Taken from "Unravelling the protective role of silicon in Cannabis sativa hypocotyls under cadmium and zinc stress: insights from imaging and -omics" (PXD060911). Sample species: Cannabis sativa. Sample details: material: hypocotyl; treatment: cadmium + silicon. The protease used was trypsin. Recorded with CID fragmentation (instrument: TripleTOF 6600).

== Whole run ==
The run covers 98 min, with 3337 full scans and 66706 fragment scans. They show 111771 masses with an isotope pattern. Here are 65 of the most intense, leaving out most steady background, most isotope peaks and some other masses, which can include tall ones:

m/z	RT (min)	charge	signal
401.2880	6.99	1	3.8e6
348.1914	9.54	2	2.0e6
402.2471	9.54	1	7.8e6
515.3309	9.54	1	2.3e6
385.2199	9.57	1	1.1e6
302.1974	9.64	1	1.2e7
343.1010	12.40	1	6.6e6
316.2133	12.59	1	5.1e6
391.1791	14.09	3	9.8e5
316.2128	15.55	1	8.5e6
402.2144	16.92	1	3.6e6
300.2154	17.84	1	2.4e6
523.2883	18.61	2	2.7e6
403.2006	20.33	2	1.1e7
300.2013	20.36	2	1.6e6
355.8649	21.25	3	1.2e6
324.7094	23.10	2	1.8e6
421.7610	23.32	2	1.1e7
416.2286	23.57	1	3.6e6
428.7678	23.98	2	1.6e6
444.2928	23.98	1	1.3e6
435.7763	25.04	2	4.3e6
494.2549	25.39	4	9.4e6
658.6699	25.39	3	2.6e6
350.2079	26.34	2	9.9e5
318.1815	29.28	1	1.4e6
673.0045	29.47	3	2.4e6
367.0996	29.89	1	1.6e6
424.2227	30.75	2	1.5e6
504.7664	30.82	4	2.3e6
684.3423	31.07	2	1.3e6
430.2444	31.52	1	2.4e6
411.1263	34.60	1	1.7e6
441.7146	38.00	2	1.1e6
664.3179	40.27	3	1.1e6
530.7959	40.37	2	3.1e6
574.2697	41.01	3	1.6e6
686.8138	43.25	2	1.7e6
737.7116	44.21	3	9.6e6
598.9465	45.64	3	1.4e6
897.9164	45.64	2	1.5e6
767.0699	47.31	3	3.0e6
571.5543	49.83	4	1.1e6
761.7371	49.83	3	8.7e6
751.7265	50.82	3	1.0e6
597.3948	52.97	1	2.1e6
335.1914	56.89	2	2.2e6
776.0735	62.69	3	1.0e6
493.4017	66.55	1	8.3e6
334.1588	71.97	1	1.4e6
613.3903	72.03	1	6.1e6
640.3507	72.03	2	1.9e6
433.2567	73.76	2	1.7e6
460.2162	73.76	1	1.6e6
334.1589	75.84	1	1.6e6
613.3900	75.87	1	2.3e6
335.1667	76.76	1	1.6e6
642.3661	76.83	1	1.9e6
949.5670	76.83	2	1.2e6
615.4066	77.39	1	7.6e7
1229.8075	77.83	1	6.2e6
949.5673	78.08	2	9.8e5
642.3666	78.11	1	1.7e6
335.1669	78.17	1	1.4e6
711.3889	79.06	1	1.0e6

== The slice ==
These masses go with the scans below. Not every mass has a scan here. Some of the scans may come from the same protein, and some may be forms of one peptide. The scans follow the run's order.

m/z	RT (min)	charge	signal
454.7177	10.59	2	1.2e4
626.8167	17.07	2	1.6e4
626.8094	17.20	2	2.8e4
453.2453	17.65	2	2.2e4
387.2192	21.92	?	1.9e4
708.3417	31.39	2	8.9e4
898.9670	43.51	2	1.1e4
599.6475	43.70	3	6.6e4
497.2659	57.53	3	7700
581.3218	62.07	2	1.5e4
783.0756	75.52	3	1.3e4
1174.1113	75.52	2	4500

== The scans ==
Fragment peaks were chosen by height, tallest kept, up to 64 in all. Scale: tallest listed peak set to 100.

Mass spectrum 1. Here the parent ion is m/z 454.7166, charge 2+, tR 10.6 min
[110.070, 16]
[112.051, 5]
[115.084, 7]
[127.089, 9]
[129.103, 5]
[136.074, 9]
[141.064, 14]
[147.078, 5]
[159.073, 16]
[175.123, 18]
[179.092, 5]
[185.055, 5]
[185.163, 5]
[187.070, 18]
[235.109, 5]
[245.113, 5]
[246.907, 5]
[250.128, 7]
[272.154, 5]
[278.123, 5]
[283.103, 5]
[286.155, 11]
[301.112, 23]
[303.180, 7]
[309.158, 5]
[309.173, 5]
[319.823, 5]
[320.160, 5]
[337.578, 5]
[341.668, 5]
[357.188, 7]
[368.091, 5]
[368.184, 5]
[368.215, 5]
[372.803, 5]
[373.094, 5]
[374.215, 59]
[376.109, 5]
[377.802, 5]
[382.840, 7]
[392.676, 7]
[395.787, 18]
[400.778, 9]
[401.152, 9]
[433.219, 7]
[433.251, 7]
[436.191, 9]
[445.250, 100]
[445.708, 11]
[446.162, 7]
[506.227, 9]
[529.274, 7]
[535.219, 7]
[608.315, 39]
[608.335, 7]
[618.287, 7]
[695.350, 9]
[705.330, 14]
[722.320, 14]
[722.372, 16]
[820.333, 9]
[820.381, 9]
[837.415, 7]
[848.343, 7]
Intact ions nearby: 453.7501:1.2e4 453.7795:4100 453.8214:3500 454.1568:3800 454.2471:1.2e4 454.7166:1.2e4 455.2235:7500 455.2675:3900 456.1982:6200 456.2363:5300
Assignments: immonium Y at 136.074, b2 at 187.070, int. YA at 235.109, b3-H2O at 283.103, y2-NH3 at 286.155, b3 at 301.112, y2 at 303.180, y3-NH3 at 357.188, y3 at 374.215, y4 at 445.250, precursor-H2O++ at 445.708, b4-H2O at 446.162, b5 at 535.219, y5 at 608.315, y6-NH3 at 705.330, y6 at 722.372
Likeliest peptide: ADNYAAQR, probability 98%
Source protein: Beta-glucosidase (G4B88_026529, A0A7J6GQM0)

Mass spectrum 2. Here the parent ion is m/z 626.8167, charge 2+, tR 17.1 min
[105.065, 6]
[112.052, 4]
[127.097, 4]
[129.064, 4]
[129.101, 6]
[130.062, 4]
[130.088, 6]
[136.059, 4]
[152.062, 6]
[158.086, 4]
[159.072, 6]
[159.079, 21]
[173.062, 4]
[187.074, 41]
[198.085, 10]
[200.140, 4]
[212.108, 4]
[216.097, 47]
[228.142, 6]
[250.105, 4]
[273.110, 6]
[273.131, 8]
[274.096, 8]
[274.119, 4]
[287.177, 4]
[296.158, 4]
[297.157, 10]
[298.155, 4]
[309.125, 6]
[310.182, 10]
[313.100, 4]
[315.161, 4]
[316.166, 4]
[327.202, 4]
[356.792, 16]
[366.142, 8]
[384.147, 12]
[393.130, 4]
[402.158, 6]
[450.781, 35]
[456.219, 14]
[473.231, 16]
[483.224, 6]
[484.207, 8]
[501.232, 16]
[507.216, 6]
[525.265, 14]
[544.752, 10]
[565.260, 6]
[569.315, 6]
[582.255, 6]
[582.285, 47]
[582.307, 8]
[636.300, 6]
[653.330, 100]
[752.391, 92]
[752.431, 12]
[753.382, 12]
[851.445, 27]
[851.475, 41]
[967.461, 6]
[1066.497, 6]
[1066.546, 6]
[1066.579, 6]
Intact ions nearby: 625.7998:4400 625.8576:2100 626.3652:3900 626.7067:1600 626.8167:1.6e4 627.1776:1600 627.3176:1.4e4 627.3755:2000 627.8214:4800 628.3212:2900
Assignments: int. AG at 129.064, y1-H2O at 129.101, y1-NH3 at 130.088, a2 at 159.079, b2 at 187.074, int. SQ at 216.097, y2 at 310.182, int. QVV at 327.202, b4-H2O at 384.147, b4 at 402.158, b5-H2O at 483.224, b5-NH3 at 484.207, b5 at 501.232, y4 at 525.265, y5-NH3 at 565.260, y5 at 582.285, y6-NH3 at 636.300, y6 at 653.330, y7 at 752.391, y8 at 851.475, y10 at 1066.546
Likeliest peptide: GESQVVAGTNYK, probability 99%
Source protein: inositol-phosphate phosphatase (G4B88_010598, A0A7J6G8E2)

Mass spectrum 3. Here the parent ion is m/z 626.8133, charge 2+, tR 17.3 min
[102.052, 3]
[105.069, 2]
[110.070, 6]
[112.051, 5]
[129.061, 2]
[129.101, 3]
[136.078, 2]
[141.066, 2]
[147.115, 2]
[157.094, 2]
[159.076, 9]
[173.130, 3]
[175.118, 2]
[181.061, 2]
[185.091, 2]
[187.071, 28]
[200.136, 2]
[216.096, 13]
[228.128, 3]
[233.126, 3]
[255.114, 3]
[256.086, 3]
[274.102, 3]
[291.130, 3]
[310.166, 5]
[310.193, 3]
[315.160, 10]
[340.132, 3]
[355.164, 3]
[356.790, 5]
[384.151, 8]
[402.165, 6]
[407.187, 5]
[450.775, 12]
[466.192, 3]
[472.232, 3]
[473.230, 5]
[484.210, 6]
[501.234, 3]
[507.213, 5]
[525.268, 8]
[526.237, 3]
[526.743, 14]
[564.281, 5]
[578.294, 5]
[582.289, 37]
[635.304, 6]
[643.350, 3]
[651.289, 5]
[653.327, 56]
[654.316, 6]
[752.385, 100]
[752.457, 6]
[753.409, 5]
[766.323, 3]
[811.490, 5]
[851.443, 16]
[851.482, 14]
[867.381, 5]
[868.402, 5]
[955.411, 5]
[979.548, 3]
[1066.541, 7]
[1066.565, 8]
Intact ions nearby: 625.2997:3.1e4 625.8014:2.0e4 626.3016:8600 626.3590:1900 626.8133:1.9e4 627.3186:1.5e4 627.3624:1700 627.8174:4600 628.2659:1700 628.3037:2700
Same precursor as scan 2 and at about the same time. The peaks in common include that scan's b2, b4, b5, y4, y5, y6, y7 and y10.
Assignments: y1-H2O at 129.101, immonium Y at 136.078, y1 at 147.115, a2 at 159.076, b2 at 187.071, int. SQ at 216.096, b3 at 274.102, b4-H2O at 384.151, b4 at 402.165, y3-NH3 at 407.187, b5-NH3 at 484.210, b5 at 501.234, y4 at 525.268, y5-H2O at 564.281, y5 at 582.289, y6-H2O at 635.304, y6 at 653.327, b7-NH3 at 654.316, y7 at 752.385, y10 at 1066.541
Likeliest peptide: GESQVVAGTNYK, probability 99%
Source protein: inositol-phosphate phosphatase (G4B88_010598, A0A7J6G8E2)

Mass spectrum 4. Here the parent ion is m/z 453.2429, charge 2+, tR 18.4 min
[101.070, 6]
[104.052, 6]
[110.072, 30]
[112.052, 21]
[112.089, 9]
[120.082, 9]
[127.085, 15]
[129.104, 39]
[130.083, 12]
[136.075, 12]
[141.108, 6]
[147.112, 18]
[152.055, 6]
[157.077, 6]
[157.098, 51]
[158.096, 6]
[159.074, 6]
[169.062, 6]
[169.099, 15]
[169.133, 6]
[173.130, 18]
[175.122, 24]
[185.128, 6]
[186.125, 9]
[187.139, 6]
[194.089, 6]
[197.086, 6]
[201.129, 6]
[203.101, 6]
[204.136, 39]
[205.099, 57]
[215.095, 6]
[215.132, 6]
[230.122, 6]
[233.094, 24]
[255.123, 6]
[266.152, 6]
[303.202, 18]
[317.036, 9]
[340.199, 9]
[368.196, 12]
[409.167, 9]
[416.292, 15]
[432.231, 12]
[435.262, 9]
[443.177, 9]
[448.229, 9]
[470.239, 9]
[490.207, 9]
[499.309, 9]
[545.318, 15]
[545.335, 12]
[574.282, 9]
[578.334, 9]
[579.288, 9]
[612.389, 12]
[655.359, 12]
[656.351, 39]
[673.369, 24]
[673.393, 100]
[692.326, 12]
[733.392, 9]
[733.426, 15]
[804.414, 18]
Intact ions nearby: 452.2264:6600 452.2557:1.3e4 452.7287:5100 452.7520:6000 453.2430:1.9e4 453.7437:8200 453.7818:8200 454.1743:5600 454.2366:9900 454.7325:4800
Assignments: immonium Q at 101.070, immonium M at 104.052, y1-H2O at 129.104, y1 at 147.112, y2-H2O at 186.125, y2 at 204.136, a2 at 205.099, b2 at 233.094, y3 at 303.202, y4 at 416.292, y5 at 545.335, y6-NH3 at 656.351, y6 at 673.393, y7 at 804.414
Likeliest peptide: TMQEIVGK, probability 99%
Source protein: Beta-glucosidase (G4B88_026529, A0A7J6GQM0)

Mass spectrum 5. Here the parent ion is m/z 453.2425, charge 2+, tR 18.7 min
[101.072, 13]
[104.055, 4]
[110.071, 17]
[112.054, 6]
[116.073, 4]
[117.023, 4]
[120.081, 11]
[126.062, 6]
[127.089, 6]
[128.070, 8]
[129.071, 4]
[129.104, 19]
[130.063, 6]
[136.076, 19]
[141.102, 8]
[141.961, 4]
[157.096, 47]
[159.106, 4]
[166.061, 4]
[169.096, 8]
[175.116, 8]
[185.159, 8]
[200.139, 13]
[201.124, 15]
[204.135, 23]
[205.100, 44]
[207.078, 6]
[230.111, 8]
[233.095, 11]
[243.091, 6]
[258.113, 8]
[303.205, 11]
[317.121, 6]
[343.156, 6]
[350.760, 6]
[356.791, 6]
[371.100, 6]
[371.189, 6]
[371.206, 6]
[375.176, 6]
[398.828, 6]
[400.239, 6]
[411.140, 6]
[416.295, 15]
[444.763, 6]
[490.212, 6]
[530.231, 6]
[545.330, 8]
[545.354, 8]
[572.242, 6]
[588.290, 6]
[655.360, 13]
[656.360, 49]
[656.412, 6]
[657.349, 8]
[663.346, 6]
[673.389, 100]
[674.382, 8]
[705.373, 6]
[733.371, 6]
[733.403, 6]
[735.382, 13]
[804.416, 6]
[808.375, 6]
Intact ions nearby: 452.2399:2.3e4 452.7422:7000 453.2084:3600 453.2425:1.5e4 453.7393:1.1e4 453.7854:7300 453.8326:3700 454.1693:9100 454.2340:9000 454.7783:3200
Same precursor as scan 4 and at about the same time. Recurring here: that scan's b2, y2, y3, y4, y5, y6 and y7.
Assignments: immonium Q at 101.072, immonium M at 104.055, y2 at 204.135, a2 at 205.100, b2 at 233.095, y3 at 303.205, y4 at 416.295, y5 at 545.330, y6-NH3 at 656.360, y6 at 673.389, y7 at 804.416
Likeliest peptide: TMQEIVGK, probability 99%
Source protein: Beta-glucosidase (G4B88_026529, A0A7J6GQM0)

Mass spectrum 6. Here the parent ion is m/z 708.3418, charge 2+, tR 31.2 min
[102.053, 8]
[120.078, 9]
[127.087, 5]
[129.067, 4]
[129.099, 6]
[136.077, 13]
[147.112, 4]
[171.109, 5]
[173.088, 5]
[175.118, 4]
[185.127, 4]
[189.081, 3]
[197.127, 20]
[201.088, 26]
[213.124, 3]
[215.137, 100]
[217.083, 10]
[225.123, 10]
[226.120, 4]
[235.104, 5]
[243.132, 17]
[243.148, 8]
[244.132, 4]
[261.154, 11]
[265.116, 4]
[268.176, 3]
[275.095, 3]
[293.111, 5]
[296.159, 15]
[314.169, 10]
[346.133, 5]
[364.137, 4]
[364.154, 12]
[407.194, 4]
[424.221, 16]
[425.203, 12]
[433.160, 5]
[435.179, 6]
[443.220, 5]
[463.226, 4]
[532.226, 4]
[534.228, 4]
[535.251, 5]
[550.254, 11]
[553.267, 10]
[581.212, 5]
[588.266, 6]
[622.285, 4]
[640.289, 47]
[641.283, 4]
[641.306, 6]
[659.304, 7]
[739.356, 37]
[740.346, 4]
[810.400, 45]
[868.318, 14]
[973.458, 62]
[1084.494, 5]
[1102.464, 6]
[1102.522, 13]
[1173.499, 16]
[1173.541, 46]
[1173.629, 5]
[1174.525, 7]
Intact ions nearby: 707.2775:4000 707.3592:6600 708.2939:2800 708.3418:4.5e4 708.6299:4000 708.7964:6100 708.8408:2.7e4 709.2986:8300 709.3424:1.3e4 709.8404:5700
Assignments: immonium Y at 136.077, y1 at 147.112, int. IA at 185.127, int. AE at 201.088, a2 at 215.137, int. SE at 217.083, b2-H2O at 225.123, b2 at 243.132, y2-NH3 at 244.132, y2 at 261.154, int. EY-CO at 265.116, int. EY at 293.111, b3-H2O at 296.159, b3 at 314.169, y3-NH3 at 407.194, y3 at 424.221, b4-H2O at 425.203, b4 at 443.220, y4-H2O at 535.251, y4 at 553.267, b5-H2O at 588.266, y5-H2O at 622.285, y5 at 640.289, b6-H2O at 659.304, y6 at 739.356, y7 at 810.400, y8 at 973.458, y9-H2O at 1084.494, y9 at 1102.522, y10 at 1173.541
Likeliest peptide: EIAEYAVSEYNK, probability 99%
Source protein: inositol-phosphate phosphatase (G4B88_010598, A0A7J6G8E2)

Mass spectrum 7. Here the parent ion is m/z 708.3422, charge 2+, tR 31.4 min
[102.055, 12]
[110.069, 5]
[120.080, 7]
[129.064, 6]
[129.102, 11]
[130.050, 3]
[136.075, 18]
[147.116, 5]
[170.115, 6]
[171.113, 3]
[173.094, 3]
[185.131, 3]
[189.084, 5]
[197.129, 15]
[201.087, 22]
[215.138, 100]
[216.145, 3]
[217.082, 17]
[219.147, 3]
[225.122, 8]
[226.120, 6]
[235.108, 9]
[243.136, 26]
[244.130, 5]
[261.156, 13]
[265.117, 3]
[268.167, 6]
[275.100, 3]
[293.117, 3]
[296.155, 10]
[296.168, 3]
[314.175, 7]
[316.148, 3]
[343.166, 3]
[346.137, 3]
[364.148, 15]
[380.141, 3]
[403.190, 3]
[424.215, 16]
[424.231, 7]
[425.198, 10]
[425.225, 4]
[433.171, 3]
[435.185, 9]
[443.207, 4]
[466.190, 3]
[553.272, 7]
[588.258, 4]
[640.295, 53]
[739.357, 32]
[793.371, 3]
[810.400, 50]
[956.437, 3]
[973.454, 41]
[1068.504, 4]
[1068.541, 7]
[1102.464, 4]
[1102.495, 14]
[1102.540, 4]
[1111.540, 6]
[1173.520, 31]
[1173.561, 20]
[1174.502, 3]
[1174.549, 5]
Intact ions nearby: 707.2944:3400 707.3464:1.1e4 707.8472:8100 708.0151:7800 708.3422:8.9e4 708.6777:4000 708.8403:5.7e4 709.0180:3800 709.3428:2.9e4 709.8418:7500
The same precursor as scan 6 and at about the same time. The peaks in common include that scan's y2, y3, y4, y5, y6, y7, y8 and y10.
Assignments: a1 at 102.055, y1-H2O at 129.102, immonium Y at 136.075, y1 at 147.116, int. AV at 171.113, int. AE-CO at 173.094, int. IA at 185.131, int. AE at 201.087, a2 at 215.138, int. SE at 217.082, b2-H2O at 225.122, int. YA at 235.108, b2 at 243.136, y2-NH3 at 244.130, y2 at 261.156, b3-H2O at 296.155, b3 at 314.175, int. AEY at 364.148, y3 at 424.215, b4-H2O at 425.198, int. AEYA at 435.185, b4 at 443.207, y4 at 553.272, b5-H2O at 588.258, y5 at 640.295, y6 at 739.357, y7-NH3 at 793.371, y7 at 810.400, y8-NH3 at 956.437, y8 at 973.454, y9 at 1102.495, y10 at 1173.561
Likeliest peptide: EIAEYAVSEYNK, probability 99%
Source protein: inositol-phosphate phosphatase (G4B88_010598, A0A7J6G8E2)

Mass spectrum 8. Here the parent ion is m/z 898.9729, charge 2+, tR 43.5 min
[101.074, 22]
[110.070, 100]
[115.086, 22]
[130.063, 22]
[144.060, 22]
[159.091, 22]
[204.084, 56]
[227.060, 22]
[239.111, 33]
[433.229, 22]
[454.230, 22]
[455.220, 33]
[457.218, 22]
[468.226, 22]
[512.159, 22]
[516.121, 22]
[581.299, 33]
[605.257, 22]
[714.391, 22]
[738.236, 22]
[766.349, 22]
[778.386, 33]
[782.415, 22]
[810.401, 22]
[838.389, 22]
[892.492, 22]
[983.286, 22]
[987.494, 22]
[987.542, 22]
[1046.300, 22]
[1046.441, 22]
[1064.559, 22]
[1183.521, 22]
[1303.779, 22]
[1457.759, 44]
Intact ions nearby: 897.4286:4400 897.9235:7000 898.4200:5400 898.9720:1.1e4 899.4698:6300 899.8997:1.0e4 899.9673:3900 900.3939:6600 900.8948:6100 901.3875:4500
Assignments: immonium H at 110.070, immonium W at 159.091, b2 at 239.111, b5 at 468.226, b6 at 581.299, y6 at 714.391, b9 at 810.401, y8 at 987.494, y14 at 1457.759
Likeliest peptide: HTTGALTGAWSPIEDLK, probability 90%
Source protein: inositol-phosphate phosphatase (G4B88_010598, A0A7J6G8E2)

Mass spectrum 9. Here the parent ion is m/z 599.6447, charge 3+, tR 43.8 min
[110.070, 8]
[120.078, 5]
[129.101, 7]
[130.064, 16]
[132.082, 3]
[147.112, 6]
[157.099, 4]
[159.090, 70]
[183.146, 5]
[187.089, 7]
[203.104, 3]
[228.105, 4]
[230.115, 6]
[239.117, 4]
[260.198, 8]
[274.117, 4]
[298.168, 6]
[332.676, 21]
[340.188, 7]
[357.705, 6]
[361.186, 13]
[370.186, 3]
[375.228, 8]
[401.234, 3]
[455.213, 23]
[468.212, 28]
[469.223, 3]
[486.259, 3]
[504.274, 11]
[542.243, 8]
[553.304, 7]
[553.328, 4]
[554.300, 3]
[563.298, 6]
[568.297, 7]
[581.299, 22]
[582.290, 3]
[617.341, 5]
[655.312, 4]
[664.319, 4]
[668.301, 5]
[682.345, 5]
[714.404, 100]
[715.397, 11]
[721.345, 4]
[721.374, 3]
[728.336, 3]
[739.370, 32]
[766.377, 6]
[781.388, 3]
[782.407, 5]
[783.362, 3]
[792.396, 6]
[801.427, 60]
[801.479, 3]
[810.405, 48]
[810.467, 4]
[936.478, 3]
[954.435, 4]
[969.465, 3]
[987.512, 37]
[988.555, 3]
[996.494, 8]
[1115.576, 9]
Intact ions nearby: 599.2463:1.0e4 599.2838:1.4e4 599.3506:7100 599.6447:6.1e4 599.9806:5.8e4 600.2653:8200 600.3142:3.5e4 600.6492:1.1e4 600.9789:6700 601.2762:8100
Same neutral mass as scan 8, at another charge and at about the same time. The peaks in common include that scan's b2, b6, b9, y6 and y8.
Assignments: immonium H at 110.070, y1-H2O at 129.101, y1 at 147.112, immonium W at 159.090, int. TT at 203.104, int. TGA at 230.115, b2 at 239.117, y2 at 260.198, int. WS at 274.117, b7-H2O++ at 332.676, int. PIE at 340.188, y6++ at 357.705, b8-H2O++ at 361.186, b8++ at 370.186, y3 at 375.228, int. PIED at 455.213, b5 at 468.212, y4-H2O at 486.259, y4 at 504.274, a6 at 553.304, b6-H2O at 563.298, int. PIEDL at 568.297, b6 at 581.299, y5 at 617.341, b7 at 682.345, y6 at 714.404, b8-H2O at 721.374, b8 at 739.370, b9-H2O at 792.396, y7 at 801.427, b9 at 810.405, y8 at 987.512, b10 at 996.494, y10 at 1115.576
Likeliest peptide: HTTGALTGAWSPIEDLK, probability 99%
Source protein: inositol-phosphate phosphatase (G4B88_010598, A0A7J6G8E2)

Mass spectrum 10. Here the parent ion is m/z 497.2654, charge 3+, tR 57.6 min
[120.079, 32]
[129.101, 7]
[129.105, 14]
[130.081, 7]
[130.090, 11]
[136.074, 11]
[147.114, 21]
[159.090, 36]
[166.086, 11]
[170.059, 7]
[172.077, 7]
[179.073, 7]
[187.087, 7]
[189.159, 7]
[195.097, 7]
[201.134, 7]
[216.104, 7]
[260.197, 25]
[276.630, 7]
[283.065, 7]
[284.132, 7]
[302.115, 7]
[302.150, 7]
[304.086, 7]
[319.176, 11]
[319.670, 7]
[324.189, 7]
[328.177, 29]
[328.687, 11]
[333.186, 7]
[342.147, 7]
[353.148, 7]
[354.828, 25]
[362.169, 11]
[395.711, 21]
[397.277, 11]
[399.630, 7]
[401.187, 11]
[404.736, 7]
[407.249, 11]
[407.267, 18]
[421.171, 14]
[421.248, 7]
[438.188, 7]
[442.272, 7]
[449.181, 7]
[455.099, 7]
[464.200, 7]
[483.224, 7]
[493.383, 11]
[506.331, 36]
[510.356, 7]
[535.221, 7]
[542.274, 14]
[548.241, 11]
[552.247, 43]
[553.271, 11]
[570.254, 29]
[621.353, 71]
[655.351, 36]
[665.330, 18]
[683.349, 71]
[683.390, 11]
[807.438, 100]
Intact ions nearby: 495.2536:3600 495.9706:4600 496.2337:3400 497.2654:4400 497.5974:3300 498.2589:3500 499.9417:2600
Assignments: immonium F at 120.079, y1-H2O at 129.101, y1 at 147.114, immonium W at 159.090, y2 at 260.197, b6-H2O++ at 276.630, int. WD at 302.115, int. DVF at 362.169, y6-NH3++ at 395.711, y3 at 407.267, b5 at 483.224, y4 at 506.331, b10++ at 542.274, b6-H2O at 552.247, b6 at 570.254, y5 at 621.353, a7 at 655.351, b7-H2O at 665.330, b7 at 683.349, y6 at 807.438
Likeliest peptide: DGRGPSIWDVFIK, probability 99%
Source protein: Beta-glucosidase (G4B88_026529, A0A7J6GQM0)

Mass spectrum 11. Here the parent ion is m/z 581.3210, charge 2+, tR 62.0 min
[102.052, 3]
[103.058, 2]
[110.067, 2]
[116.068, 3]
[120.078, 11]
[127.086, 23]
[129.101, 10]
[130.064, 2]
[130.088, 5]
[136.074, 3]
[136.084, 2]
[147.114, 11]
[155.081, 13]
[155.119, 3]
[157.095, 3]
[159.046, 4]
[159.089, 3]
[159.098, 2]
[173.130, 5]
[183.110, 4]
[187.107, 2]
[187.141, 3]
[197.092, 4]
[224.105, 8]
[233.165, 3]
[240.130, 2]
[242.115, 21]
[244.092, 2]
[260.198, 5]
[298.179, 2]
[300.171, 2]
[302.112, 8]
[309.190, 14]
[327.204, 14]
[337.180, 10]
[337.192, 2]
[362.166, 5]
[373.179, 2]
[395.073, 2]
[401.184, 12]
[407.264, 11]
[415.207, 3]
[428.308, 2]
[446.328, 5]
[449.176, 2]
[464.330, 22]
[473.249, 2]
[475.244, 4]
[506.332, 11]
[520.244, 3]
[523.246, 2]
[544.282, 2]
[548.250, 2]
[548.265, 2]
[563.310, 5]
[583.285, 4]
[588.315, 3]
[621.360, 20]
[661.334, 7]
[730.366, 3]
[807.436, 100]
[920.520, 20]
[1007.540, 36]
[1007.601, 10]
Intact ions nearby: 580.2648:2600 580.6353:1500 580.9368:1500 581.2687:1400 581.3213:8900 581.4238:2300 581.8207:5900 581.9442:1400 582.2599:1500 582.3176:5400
Compared with scan 10, the neutral mass is about 328.15 Da lighter. Recurring here: scan 10's y1, y2, y3, y4, y5 and y6. Shifted by that mass: that scan's b5 to 155.081 (b2 here).
Assignments: immonium F at 120.078, a2 at 127.086, y1-H2O at 129.101, y1-NH3 at 130.088, y1 at 147.114, b2 at 155.081, b3-H2O at 224.105, b3 at 242.115, y2 at 260.198, int. IW at 300.171, int. WD at 302.112, b4-H2O at 337.192, int. WDV at 401.184, y3 at 407.264, y4 at 506.332, int. WDVF at 548.250, y5 at 621.360, y6 at 807.436, y7 at 920.520, y8 at 1007.540
Likeliest peptide: GPSIWDVFIK, probability 99%
Source protein: Beta-glucosidase (G4B88_026529, A0A7J6GQM0)

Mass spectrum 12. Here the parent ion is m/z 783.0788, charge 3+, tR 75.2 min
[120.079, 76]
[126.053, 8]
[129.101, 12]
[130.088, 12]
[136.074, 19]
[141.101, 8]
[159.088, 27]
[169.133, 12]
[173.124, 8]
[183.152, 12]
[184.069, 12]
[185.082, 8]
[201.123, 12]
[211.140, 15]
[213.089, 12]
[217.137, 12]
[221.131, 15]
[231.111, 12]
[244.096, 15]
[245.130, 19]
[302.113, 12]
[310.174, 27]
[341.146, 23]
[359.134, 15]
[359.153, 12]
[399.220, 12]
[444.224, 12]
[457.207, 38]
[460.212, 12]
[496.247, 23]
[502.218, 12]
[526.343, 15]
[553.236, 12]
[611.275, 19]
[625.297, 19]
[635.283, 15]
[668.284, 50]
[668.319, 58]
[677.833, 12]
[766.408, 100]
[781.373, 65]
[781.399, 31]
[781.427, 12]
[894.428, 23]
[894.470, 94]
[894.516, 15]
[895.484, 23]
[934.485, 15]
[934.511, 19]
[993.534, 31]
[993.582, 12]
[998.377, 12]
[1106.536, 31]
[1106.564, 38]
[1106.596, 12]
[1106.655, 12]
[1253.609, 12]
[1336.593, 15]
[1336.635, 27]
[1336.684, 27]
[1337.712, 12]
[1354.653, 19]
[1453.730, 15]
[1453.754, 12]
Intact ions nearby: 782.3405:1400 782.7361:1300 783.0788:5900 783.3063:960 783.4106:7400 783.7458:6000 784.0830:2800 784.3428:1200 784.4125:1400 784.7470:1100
Assignments: immonium F at 120.079, y1-H2O at 129.101, y1-NH3 at 130.088, immonium Y at 136.074, immonium W at 159.088, a2 at 183.152, int. TV at 201.123, b2 at 211.140, int. DW at 302.113, y2 at 310.174, int. DPAG at 341.146, int. GDW at 359.134, int. LIGD at 399.220, int. PFPD at 457.207, y3 at 496.247, y4 at 611.275, int. PFPDPA at 625.297, b7 at 766.408, y6 at 781.399, y7 at 894.470, b9 at 934.511, y8 at 993.534, b11 at 1106.564, b12 at 1253.609, b13-H2O at 1336.635, b13 at 1354.653, b14 at 1453.730
Likeliest peptide: IPVPFPDPAGDFTVLIGDWYK, probability 99%
Source protein: L-ascorbate oxidase homolog (LOC115698911, A0AB40EA70)

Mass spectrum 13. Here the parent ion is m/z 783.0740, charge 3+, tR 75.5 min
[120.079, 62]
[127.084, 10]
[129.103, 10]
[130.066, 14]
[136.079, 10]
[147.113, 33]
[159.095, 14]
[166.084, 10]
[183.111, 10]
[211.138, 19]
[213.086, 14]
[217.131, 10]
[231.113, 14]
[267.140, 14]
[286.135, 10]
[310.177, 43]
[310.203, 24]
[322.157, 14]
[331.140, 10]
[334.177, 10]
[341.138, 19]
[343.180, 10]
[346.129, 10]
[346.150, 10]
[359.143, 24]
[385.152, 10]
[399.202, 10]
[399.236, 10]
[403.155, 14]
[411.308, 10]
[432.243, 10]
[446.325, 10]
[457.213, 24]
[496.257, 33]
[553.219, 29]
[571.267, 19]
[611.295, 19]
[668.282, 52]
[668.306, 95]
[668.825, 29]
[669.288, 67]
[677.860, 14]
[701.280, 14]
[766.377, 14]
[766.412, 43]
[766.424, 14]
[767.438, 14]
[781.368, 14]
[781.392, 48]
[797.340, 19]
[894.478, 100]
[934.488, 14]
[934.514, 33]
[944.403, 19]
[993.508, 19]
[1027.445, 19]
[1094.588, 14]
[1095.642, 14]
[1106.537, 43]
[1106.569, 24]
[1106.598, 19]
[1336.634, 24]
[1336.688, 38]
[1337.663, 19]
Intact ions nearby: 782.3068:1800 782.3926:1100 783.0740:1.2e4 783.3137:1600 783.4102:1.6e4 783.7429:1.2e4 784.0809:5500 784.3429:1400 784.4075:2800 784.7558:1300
The same precursor as scan 12 and at about the same time. Recurring here: scan 12's b7, b9, y2, y3, y6 and y7.
Assignments: immonium F at 120.079, y1-H2O at 129.103, y1 at 147.113, int. PD at 213.086, y2 at 310.177, int. PFPD at 457.213, y3 at 496.257, y4 at 611.295, y5 at 668.306, b7 at 766.412, y6 at 781.392, y7 at 894.478, b9 at 934.514, y9 at 1094.588, b11 at 1106.537
Likeliest peptide: IPVPFPDPAGDFTVLIGDWYK, probability 99%
Source protein: L-ascorbate oxidase homolog (LOC115698911, A0AB40EA70)

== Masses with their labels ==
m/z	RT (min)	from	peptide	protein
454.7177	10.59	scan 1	ADNYAAQR	Beta-glucosidase (A0A7J6GQM0)
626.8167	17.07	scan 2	GESQVVAGTNYK	inositol-phosphate phosphatase (A0A7J6G8E2)
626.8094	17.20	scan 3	GESQVVAGTNYK	inositol-phosphate phosphatase (A0A7J6G8E2)
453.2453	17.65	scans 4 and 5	TMQEIVGK	Beta-glucosidase (A0A7J6GQM0)
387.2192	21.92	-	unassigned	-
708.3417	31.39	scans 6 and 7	EIAEYAVSEYNK	inositol-phosphate phosphatase (A0A7J6G8E2)
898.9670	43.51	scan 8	HTTGALTGAWSPIEDLK	inositol-phosphate phosphatase (A0A7J6G8E2)
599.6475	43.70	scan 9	HTTGALTGAWSPIEDLK	inositol-phosphate phosphatase (A0A7J6G8E2)
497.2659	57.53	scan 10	DGRGPSIWDVFIK	Beta-glucosidase (A0A7J6GQM0)
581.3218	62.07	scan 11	GPSIWDVFIK	Beta-glucosidase (A0A7J6GQM0)
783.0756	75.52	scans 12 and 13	IPVPFPDPAGDFTVLIGDWYK	L-ascorbate oxidase homolog (A0AB40EA70)
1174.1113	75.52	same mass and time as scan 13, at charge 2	IPVPFPDPAGDFTVLIGDWYK	L-ascorbate oxidase homolog (A0AB40EA70)

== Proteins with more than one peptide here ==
- Scans 1, 4, 5, 10 and 11: 4 peptides of Beta-glucosidase (G4B88_026529, A0A7J6GQM0). These scans cover residues 294-301, 596-608 and 771-778 of its 1277 residues.
- Scans 2, 3, 6, 7, 8 and 9: 3 peptides of inositol-phosphate phosphatase (G4B88_010598, A0A7J6G8E2). These scans cover residues 588-604, 610-621 and 635-646 of its 1311 residues.